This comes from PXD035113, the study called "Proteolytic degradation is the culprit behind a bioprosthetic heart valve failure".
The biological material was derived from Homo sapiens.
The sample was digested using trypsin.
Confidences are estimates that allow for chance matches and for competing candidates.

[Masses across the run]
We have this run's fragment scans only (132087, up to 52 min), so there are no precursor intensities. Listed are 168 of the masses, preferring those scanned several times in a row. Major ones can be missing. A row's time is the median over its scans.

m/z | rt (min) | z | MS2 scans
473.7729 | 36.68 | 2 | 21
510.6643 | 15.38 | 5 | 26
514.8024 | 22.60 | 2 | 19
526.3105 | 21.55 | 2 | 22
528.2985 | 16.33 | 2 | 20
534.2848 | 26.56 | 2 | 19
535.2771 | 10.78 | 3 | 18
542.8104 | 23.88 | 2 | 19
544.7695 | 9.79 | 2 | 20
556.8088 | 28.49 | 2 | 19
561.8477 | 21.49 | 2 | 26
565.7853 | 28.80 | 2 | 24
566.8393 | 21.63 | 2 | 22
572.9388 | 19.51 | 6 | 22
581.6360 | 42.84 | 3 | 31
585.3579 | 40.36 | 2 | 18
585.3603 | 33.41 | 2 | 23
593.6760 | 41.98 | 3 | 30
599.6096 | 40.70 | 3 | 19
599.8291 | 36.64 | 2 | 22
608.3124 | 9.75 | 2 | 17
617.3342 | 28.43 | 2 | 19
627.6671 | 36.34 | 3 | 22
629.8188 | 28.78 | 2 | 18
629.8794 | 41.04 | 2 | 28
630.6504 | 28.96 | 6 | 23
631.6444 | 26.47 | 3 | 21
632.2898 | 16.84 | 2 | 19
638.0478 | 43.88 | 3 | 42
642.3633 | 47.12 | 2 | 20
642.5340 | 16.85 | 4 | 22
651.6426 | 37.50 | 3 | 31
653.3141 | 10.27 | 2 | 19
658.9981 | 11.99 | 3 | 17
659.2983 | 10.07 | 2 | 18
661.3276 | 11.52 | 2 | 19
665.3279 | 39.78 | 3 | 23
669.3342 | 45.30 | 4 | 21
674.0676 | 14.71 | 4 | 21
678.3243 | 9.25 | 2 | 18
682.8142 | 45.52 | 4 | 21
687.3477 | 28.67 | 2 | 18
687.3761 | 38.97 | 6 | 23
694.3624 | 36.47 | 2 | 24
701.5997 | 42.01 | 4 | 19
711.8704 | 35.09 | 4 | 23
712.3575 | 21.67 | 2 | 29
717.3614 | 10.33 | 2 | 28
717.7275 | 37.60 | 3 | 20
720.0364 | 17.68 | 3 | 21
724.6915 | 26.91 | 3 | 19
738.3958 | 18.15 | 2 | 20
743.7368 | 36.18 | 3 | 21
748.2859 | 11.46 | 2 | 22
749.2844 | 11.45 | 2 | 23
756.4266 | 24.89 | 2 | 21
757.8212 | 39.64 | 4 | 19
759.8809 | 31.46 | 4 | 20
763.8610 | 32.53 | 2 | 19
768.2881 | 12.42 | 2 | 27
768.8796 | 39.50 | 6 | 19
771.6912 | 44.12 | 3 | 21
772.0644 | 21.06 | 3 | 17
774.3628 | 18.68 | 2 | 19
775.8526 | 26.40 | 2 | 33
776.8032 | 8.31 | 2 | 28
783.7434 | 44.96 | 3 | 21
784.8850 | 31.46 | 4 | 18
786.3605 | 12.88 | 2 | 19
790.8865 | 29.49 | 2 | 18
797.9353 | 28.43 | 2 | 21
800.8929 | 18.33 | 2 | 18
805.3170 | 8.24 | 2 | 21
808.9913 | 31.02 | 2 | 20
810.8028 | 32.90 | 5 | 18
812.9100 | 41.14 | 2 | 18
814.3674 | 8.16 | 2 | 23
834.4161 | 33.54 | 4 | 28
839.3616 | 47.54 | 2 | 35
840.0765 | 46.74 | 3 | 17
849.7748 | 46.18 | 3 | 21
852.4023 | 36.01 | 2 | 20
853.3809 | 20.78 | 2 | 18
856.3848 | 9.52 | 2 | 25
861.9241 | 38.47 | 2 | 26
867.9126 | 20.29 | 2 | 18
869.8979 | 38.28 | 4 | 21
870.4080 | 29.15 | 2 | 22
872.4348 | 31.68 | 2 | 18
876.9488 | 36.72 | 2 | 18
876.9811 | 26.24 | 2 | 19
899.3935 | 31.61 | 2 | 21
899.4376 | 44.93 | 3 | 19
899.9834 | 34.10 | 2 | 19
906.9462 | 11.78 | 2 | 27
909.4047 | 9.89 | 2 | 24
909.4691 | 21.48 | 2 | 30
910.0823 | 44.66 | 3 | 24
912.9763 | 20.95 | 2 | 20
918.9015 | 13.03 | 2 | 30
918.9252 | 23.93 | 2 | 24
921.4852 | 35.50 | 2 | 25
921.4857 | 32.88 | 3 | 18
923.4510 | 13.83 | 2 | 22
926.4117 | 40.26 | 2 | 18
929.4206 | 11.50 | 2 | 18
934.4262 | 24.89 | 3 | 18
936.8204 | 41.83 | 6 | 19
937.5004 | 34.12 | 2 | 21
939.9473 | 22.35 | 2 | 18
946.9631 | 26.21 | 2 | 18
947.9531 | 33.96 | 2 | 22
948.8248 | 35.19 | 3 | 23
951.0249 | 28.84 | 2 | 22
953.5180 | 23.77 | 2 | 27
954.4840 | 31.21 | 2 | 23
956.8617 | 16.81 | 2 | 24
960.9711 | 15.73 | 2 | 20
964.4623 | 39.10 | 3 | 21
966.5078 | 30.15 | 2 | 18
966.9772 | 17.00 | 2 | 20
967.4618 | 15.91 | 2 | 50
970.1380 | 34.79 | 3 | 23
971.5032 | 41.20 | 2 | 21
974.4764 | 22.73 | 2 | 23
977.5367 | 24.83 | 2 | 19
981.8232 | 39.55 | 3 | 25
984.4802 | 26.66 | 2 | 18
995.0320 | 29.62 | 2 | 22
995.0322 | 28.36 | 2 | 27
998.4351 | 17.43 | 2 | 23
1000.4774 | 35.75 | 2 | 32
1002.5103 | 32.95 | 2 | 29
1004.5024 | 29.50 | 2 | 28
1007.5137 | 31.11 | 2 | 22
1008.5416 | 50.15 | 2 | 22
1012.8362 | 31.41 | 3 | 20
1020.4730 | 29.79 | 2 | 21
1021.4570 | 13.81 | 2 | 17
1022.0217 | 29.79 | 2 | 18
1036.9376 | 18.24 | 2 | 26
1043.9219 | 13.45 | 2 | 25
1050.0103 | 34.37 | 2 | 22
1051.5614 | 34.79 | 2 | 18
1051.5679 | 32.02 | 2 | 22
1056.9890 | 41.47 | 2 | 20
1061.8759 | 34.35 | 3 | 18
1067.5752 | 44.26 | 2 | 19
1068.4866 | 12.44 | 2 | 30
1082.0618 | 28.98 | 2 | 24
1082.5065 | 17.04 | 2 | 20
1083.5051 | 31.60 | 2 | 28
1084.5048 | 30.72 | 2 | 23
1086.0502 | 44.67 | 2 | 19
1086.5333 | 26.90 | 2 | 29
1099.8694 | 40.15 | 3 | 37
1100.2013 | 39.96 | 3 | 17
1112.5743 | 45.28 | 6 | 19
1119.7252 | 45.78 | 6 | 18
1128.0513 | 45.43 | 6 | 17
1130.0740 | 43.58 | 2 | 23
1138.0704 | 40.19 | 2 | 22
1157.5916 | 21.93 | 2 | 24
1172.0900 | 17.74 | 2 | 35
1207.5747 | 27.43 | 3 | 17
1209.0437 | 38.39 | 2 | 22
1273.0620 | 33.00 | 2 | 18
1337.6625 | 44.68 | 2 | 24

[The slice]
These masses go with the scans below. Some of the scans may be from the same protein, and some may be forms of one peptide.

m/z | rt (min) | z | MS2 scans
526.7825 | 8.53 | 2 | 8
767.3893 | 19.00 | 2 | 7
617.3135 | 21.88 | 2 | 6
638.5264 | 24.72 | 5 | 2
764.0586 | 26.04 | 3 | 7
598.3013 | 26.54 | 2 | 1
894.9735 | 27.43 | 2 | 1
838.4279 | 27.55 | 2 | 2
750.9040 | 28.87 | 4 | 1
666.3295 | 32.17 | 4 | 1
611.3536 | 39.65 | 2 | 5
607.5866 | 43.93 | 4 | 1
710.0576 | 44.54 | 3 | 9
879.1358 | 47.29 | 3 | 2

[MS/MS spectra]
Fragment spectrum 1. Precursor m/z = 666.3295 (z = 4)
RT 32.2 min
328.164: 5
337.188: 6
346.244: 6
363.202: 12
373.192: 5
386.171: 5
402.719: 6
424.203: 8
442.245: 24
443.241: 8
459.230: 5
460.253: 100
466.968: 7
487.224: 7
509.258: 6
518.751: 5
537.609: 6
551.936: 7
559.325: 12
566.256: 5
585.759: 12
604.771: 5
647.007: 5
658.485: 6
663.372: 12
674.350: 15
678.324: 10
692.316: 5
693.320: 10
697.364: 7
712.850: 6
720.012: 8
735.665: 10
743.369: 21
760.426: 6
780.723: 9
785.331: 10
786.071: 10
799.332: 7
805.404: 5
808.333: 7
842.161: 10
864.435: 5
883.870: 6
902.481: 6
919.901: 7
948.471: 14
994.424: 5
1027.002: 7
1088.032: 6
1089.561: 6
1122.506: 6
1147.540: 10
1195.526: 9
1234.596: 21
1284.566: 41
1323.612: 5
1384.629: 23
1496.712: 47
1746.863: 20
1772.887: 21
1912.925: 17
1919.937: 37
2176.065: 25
Fragment ions: 363.202 [y3 +TSR], 460.253 [y4 +P], 559.325 [y5 +V], 743.369 [y7 +DS[Dehydrated]], 2176.065 [y19], 487.224 [b4], 1284.566 [b11], 692.316 [b12^2+ +V], 1496.712 [b13 +L], 805.404 [b14^2+ +L], 1772.887 [b15 +Y], 1919.937 [b16 +F], 442.245 [y4-H2O]
ID: YVSHFETEGPHVLLYFDS[Dehydrated]VPTSR (20%) or YVSHFETEGPHVLLYFD[Dehydrated]SVPTSR (20%)
Source protein: Complement C4-A (C4A, P0C0L4) (or a close relative), if the peptide is right

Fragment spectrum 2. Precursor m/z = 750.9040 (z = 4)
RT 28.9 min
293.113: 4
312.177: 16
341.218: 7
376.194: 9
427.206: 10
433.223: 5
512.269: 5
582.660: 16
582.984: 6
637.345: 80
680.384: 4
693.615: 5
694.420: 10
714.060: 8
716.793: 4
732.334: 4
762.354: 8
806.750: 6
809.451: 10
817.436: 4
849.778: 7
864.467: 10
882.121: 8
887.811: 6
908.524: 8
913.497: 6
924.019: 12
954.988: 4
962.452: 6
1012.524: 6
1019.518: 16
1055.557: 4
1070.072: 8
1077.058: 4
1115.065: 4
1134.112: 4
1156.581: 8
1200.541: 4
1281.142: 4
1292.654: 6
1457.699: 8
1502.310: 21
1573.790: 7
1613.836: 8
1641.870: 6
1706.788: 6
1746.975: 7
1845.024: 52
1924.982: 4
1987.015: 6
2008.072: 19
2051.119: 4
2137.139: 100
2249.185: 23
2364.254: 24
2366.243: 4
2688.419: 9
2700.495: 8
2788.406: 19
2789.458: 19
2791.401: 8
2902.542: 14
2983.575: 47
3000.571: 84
Fragment ions: 312.177 [y2 +HR], 427.206 [y3 +D], 637.345 [y5 +PL], 376.194 [y6^2+ +N], 864.467 [y7 +L], 1156.581 [y9 +YE], 806.750 [y20^3+], 849.778 [y21^3+ +E], 2788.406 [y23 +QI], 341.218 [b3 +VLQ], 582.660 [b15^3+], 1845.024 [b16 +V], 2008.072 [b17 +Y], 2137.139 [b18 +E], 2364.254 [b20 +LN], 694.420 [b6-NH3], 3000.571 [precursor], 293.113 [internal YE]
ID: VLQIEKEGAIHREELVYELNPLDHR (99%)
Source protein: Complement C4-A (C4A, P0C0L4) (or a close relative)

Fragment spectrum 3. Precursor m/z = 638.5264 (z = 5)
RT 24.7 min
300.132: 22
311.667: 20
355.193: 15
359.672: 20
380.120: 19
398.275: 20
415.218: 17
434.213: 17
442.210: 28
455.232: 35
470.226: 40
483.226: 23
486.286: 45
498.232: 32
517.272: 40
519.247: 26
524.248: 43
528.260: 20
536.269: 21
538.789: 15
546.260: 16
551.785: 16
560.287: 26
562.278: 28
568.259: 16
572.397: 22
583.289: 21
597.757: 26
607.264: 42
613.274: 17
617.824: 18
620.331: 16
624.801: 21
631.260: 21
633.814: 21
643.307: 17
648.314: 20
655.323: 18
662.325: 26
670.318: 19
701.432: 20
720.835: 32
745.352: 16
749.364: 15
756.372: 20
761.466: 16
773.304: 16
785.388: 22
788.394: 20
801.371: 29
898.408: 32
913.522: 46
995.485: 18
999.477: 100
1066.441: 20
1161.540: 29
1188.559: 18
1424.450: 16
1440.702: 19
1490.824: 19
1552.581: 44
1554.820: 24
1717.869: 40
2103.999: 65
Fragment ions: 801.371 [y7], 898.408 [y8 +P], 999.477 [y9 +T], 720.835 [y13^2+], 524.248 [b5], 359.672 [b6^2+ +H[Carbamidomethyl]]
ID: ALSDHH[Carbamidomethyl]IYLEGTLLKPNMVTPGHAC[Carbamidomethyl]TQK (20%) or ALSDHHIYLEGTLLK[Carbamidomethyl]PNMVTPGHAC[Carbamidomethyl]TQK (5%)
Source protein: Fructose-bisphosphate aldolase A (ALDOA, P04075), if the peptide is right

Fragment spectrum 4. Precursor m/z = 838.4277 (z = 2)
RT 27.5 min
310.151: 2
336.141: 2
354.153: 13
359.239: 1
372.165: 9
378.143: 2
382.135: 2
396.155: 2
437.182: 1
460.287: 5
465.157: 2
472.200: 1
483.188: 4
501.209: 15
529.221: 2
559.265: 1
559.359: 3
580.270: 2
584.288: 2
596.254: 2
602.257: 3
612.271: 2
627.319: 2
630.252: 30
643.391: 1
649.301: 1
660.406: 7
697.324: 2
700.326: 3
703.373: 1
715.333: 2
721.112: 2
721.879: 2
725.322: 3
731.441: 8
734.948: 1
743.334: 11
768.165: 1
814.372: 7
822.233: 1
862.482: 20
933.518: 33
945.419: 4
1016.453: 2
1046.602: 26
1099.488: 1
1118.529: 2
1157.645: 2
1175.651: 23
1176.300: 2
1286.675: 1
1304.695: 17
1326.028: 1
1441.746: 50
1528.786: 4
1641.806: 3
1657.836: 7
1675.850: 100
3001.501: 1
Fragment ions: 359.239 [y3 +ALR], 460.287 [y4 +T], 559.359 [y5 +V], 660.406 [y6 +T], 731.441 [y7 +A], 862.482 [y8 +M], 933.518 [y9 +A], 1046.602 [y10 +I], 1175.651 [y11 +E], 1304.695 [y12 +E], 1441.746 [y13 +H], 1528.786 [y14 +S], 372.165 [b3 +FSH], 501.209 [b4 +E], 630.252 [b5 +E], 743.334 [b6 +I], 814.372 [b7 +A], 945.419 [b8 +M], 1016.453 [b9 +A], 1157.645 [y11-H2O], 1286.675 [y12-H2O], 354.153 [b3-H2O], 725.322 [b6-H2O], 1099.488 [b10-H2O], 602.257 [a5], 1675.850 [precursor]
ID: FSHEEIAMATVTALR (99%)
Source protein: Fructose-bisphosphate aldolase A (ALDOA, P04075)

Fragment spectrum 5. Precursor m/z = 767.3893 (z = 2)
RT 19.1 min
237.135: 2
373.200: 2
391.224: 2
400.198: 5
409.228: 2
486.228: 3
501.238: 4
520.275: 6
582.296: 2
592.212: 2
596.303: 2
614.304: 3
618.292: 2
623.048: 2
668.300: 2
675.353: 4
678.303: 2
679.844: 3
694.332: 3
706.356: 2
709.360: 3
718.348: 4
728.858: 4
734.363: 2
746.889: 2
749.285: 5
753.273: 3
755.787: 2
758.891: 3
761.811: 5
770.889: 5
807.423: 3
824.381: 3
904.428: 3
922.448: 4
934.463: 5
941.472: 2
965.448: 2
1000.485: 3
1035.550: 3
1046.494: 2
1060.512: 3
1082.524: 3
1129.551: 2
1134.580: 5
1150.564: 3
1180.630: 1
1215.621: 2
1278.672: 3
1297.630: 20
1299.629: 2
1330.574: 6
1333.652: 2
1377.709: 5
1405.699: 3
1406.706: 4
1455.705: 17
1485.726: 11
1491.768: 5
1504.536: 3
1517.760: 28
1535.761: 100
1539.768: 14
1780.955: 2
Fragment ions: 934.463 [y7], 1134.580 [y9 +TV], 1297.630 [y10 +Y], 237.135 [b2 +VH], 400.198 [b3 +Y], 501.238 [b4 +T], 1215.621 [b9], 694.332 [b11^2+ +N[Deamidated]G], 582.296 [b5-H2O]
ID: VHYTVC[Carbamidomethyl]IWRN[Deamidated]GK (55%)
Source protein: Complement C4-A (C4A, P0C0L4) (or a close relative), if the peptide is right

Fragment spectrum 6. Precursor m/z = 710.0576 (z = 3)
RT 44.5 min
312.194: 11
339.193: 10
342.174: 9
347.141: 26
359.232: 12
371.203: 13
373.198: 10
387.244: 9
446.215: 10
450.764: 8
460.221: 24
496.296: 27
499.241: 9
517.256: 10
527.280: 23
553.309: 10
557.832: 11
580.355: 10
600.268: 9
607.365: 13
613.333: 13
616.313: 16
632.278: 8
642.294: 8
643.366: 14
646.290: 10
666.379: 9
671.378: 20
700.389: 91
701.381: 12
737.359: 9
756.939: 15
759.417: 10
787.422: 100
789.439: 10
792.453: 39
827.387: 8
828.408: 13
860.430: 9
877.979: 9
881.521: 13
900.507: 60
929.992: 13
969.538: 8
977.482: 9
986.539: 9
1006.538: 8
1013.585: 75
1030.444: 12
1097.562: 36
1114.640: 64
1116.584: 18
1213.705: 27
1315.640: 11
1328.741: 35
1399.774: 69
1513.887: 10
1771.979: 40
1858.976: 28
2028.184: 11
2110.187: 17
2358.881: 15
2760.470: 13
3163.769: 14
Fragment ions: 496.296 [y4], 643.366 [y5 +F], 700.389 [y6 +G], 787.422 [y7 +S], 900.507 [y8 +L], 450.764 [y8^2+], 1013.585 [y9 +L], 1114.640 [y10 +T], 557.832 [y10^2+], 1213.705 [y11 +V], 607.365 [y11^2+], 1328.741 [y12 +D], 1399.774 [y13 +A], 756.939 [y14^2+ +I], 792.453 [y15^2+ +A], 1771.979 [y17 +GM], 1858.976 [y18 +S], 929.992 [y18^2+], 986.539 [y19^2+ +L], 616.313 [b7], 877.979 [y17-NH3^2+], 1006.538 [y20-NH3^2+], 1097.562 [b12-H2O], 347.141 [internal SGMA]
ID: VGLSGMAIADVTLLSGFHALR (99%)
Source protein: Complement C4-A (C4A, P0C0L4) (or a close relative)

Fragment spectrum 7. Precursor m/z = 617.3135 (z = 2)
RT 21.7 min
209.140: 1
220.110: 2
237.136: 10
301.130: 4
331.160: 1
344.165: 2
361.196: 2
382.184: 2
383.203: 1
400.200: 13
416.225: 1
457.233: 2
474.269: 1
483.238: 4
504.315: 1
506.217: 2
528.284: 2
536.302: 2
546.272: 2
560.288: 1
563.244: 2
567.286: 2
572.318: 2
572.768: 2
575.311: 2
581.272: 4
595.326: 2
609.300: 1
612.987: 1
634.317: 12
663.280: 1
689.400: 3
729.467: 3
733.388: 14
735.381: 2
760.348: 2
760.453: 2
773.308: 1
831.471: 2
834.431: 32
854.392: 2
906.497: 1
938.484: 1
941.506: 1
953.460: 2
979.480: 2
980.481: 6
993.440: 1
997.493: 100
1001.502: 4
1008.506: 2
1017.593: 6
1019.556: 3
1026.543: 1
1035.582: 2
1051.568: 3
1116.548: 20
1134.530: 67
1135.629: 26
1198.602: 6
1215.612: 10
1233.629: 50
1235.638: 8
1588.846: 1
Fragment ions: 361.196 [y2 +WR], 634.317 [y4 +C[Carbamidomethyl]I], 733.388 [y5 +V], 834.431 [y6 +T], 997.493 [y7 +Y], 237.136 [b2 +VH], 400.200 [b3 +Y], 760.348 [b6 +TVC[Carbamidomethyl]], 979.480 [y7-H2O], 980.481 [y7-NH3], 1116.548 [y8-H2O], 382.184 [b3-H2O], 483.238 [b4-H2O], 209.140 [a2], 1233.629 [precursor], 301.130 [internal HY]
ID: VHYTVC[Carbamidomethyl]IWR (99%)
Source protein: Complement C4-A (C4A, P0C0L4) (or a close relative)

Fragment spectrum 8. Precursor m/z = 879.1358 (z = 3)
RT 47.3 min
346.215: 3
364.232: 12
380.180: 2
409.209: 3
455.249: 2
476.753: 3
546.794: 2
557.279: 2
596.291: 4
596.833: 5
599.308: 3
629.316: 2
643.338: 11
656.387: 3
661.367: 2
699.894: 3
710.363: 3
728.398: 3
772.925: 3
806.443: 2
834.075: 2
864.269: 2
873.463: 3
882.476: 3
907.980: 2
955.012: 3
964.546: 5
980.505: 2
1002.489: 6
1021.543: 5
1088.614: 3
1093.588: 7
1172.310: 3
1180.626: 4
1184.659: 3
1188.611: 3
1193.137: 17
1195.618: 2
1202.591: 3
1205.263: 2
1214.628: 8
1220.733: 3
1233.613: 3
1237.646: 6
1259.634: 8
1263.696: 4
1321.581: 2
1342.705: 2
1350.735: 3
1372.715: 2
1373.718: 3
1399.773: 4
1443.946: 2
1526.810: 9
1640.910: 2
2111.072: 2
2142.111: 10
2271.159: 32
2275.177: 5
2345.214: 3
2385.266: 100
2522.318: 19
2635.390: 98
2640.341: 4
Fragment ions: 1180.626 [y12], 1237.646 [y13 +G], 1350.735 [y14 +L], 1021.543 [y21^2+], 2385.266 [y24 +LET], 1193.137 [y24^2+], 2522.318 [y25 +H], 364.232 [b3 +LHL], 1002.489 [b9], 1214.628 [b11 +LV], 643.338 [b12^2+ +A], 699.894 [b13^2+ +L], 728.398 [b14^2+ +G], 1526.810 [b15 +A], 2345.214 [b23], 955.012 [b19-H2O^2+], 873.463 [precursor-NH3^3+], 2635.390 [precursor]
ID: LHLETDSLALVALGALDTALYAAGSK with a sodium ion in place of a proton (+21.982 Da) (unlocalised) (40%)
Source protein: Complement C4-A (C4A, P0C0L4) (or a close relative), if the peptide is right

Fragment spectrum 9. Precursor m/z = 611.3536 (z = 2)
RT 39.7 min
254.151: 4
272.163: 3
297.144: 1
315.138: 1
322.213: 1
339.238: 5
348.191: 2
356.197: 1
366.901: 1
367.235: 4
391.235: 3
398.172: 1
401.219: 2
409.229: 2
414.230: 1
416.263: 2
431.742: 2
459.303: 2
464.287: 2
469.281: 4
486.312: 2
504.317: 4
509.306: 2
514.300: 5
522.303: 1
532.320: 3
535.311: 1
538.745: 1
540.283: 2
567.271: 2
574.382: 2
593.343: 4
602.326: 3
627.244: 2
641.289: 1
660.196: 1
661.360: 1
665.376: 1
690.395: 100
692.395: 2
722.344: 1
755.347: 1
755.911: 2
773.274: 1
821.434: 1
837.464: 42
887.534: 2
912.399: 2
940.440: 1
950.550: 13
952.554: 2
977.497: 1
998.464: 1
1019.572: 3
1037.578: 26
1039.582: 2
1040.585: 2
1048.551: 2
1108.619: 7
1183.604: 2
Fragment ions: 522.303 [y4], 593.343 [y5 +A], 690.395 [y6 +P], 837.464 [y7 +F], 950.550 [y8 +L], 1037.578 [y9 +S], 1108.619 [y10 +A], 272.163 [b3 +LAS], 532.320 [b5 +LF], 1019.572 [y9-H2O], 254.151 [b3-H2O], 367.235 [b4-H2O], 514.300 [b5-H2O], 504.317 [a5], 348.191 [internal SLF]
ID: LASLFPALFSR (99%)
Source protein: Multiple inositol polyphosphate phosphatase 1 (MINPP1, Q9UNW1)

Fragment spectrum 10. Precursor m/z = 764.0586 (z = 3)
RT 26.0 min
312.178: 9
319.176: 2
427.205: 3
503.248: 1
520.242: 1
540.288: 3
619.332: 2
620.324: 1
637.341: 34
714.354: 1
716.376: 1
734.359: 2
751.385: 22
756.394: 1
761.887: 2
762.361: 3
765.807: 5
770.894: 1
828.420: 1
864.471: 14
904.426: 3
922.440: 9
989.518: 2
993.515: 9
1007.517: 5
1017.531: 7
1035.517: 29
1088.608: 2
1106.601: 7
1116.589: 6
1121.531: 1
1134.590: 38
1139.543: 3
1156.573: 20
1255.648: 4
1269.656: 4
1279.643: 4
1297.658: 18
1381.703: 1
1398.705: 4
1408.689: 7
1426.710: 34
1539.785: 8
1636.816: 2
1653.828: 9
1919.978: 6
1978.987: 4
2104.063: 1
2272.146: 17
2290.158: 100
Compared with scan 2, the neutral mass is about 710.43 Da lighter. Recurring here: that scan's y2, y3, y5, y7 and y9. Shifted by that mass: scan 2's b16 to 1134.590 (b10 here), b17 to 1297.658 (b11 here), b18 to 1426.710 (b12 here), b20 to 1653.828 (b14 here).
Fragment ions: 312.178 [y2 +HR], 427.205 [y3 +D], 540.288 [y4 +L], 637.341 [y5 +P], 319.176 [y5^2+], 751.385 [y6 +N], 864.471 [y7 +L], 993.515 [y8 +E], 1156.573 [y9 +Y], 1255.648 [y10 +V], 1919.978 [y15], 922.440 [b8], 1035.517 [b9 +L], 1134.590 [b10 +V], 1297.658 [b11 +Y], 1426.710 [b12 +E], 1539.785 [b13 +L], 1653.828 [b14 +N], 1978.987 [b17 +PLD], 619.332 [y5-H2O], 620.324 [y5-NH3], 734.359 [y6-NH3], 1139.543 [y9-NH3], 904.426 [b8-H2O], 1116.589 [b10-H2O], 1279.643 [b11-H2O], 1408.689 [b12-H2O], 761.887 [b13-NH3^2+], 1636.816 [b14-NH3], 1106.601 [a10], 1269.656 [a11], 1398.705 [a12], 2290.158 [precursor], 520.242 [internal YELN]
ID: EGAIHREELVYELNPLDHR (99%)
Source protein: Complement C4-A (C4A, P0C0L4) (or a close relative)

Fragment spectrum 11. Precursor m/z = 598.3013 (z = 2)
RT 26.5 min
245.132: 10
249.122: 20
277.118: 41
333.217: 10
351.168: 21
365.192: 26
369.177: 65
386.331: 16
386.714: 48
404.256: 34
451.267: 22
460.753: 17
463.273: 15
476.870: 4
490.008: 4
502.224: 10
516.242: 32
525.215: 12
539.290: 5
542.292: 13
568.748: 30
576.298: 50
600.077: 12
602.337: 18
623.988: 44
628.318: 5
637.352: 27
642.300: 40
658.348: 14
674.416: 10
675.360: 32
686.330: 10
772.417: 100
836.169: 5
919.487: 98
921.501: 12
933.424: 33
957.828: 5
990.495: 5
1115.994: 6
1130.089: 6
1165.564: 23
Fragment ions: 333.217 [y3 +VSK], 404.256 [y4 +A], 576.298 [y6 +GD], 675.360 [y7 +V], 772.417 [y8 +P], 386.714 [y8^2+], 919.487 [y9 +F], 277.118 [b2 +FE], 658.348 [y7-NH3], 249.122 [a2], 369.177 [internal PVGD]
ID: FEFPVGDAVSK (99%)
Source protein: Complement C4-A (C4A, P0C0L4) (or a close relative)

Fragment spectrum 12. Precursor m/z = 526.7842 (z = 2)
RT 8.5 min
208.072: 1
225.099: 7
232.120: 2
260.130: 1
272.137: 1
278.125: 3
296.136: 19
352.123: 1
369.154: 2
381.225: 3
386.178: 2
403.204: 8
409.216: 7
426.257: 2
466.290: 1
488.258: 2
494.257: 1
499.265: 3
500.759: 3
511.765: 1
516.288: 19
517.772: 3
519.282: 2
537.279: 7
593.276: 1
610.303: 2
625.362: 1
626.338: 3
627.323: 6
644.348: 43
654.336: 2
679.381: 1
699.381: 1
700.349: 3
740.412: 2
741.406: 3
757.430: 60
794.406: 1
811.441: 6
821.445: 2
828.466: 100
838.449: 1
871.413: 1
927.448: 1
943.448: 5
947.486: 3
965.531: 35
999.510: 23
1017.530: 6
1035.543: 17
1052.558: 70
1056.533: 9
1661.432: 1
Fragment ions: 403.204 [y3 +NNR], 516.288 [y4 +L], 644.348 [y5 +Q], 757.430 [y6 +L], 828.466 [y7 +A], 965.531 [y8 +H], 225.099 [b2 +SH], 296.136 [b3 +A], 409.216 [b4 +L], 537.279 [b5 +Q], 272.137 [y2-NH3], 386.178 [y3-NH3], 499.265 [y4-NH3], 627.323 [y5-NH3], 740.412 [y6-NH3], 811.441 [y7-NH3], 278.125 [b3-H2O], 381.225 [a4], 517.772 [precursor-H2O^2+], 1052.558 [precursor]
ID: SHALQLNNR (99%)
Source protein: Complement C4-A (C4A, P0C0L4) (or a close relative)

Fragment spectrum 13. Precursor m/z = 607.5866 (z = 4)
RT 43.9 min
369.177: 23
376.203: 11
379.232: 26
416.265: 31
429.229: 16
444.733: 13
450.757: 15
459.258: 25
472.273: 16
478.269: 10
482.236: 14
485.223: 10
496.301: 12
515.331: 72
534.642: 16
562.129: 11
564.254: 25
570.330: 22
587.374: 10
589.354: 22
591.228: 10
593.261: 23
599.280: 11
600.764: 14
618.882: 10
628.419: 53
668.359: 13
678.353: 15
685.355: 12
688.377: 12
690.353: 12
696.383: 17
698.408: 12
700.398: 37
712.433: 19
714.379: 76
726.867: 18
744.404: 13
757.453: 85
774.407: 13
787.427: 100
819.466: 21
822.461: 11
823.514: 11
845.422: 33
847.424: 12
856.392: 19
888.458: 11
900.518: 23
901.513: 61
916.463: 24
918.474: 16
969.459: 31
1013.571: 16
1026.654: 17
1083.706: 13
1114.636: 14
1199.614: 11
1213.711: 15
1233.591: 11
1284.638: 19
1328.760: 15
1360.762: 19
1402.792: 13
Relative to scan 6, this peptide measures about 299.17 Da heavier. Recurring here: that scan's y4, y6, y7, y8, y8^2+, y9, y10 and y11.
Fragment ions: 496.301 [y4], 700.398 [y6 +GF], 787.427 [y7 +S], 900.518 [y8 +L], 450.757 [y8^2+], 1013.571 [y9 +L], 1114.636 [y10 +T], 1213.711 [y11 +V], 690.353 [b21^3+]
ID: NGKVGLSGMAIADVTLLSGFHALR (90%)
Source protein: Complement C4-A (C4A, P0C0L4) (or a close relative)

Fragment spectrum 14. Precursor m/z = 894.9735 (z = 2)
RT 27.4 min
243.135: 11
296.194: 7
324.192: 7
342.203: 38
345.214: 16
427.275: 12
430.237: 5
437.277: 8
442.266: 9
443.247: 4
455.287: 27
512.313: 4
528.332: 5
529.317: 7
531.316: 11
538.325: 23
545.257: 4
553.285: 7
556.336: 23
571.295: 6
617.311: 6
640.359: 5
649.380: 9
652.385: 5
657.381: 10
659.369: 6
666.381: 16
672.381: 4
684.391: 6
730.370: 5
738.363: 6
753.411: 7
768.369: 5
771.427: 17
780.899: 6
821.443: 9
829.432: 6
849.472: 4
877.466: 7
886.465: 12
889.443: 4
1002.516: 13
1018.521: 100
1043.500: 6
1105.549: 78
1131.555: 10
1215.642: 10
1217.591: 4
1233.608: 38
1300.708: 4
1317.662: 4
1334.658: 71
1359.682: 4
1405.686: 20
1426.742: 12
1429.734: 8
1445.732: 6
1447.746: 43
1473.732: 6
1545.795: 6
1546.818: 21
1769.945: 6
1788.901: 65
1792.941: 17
Fragment ions: 345.214 [y3 +TPK], 531.316 [y5 +SV], 659.369 [y6 +Q], 1018.521 [y9 +PDF], 1105.549 [y10 +S], 553.285 [y10^2+], 1233.608 [y11 +Q], 617.311 [y11^2+], 1334.658 [y12 +T], 1447.746 [y13 +L], 1546.818 [y14 +V], 243.135 [b2 +EI], 342.203 [b3 +V], 455.287 [b4 +L], 556.336 [b5 +T], 684.391 [b6 +Q], 771.427 [b7 +S], 1545.795 [b14], 1429.734 [y13-H2O], 821.443 [y15-H2O^2+], 324.192 [b3-H2O], 437.277 [b4-H2O], 538.325 [b5-H2O], 666.381 [b6-H2O], 753.411 [b7-H2O], 1426.742 [b13-H2O], 886.465 [precursor-NH3^2+], 442.266 [internal VLTQ]
ID: EIVLTQSPDFQSVTPK (99%)
Source protein: Immunoglobulin kappa variable 6D-21 (IGKV6D-21, A0A0A0MT36) (or a close relative)

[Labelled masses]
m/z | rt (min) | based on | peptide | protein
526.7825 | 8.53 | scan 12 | SHALQLNNR | C4A (or a close relative)
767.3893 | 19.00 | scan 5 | VHYTVC[Carbamidomethyl]IWRN[Deamidated]GK (uncertain) | C4A (or a close relative), if the peptide is right
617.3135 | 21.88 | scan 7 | VHYTVC[Carbamidomethyl]IWR | C4A (or a close relative)
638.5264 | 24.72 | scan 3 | ALSDHH[Carbamidomethyl]IYLEGTLLKPNMVTPGHAC[Carbamidomethyl]TQK (only a guess) | ALDOA, if the peptide is right
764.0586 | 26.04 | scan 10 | EGAIHREELVYELNPLDHR | C4A (or a close relative)
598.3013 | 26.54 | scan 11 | FEFPVGDAVSK | C4A (or a close relative)
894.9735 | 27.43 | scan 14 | EIVLTQSPDFQSVTPK | IGKV6D-21 (or a close relative)
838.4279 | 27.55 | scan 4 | FSHEEIAMATVTALR | ALDOA
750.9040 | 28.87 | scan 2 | VLQIEKEGAIHREELVYELNPLDHR | C4A (or a close relative)
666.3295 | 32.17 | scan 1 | YVSHFETEGPHVLLYFDS[Dehydrated]VPTSR (only a guess) | C4A (or a close relative), if the peptide is right
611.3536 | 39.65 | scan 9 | LASLFPALFSR | MINPP1
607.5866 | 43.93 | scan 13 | NGKVGLSGMAIADVTLLSGFHALR | C4A (or a close relative)
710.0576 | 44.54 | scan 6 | VGLSGMAIADVTLLSGFHALR | C4A (or a close relative)
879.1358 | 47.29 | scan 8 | LHLETDSLALVALGALDTALYAAGSK and a sodium ion in place of a proton (+21.982 Da), position not fixed by the fragments (only a guess) | C4A (or a close relative), if the peptide is right

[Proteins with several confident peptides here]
- Scans 2, 6, 7, 10, 11, 12 and 13: 7 peptides of Complement C4-A (C4A, P0C0L4). These scans cover residues 919-954, 1341-1349 and 1466-1498 of its 1744 residues. Each could also come from a close relative. Scans 1, 5 and 8 may belong here too.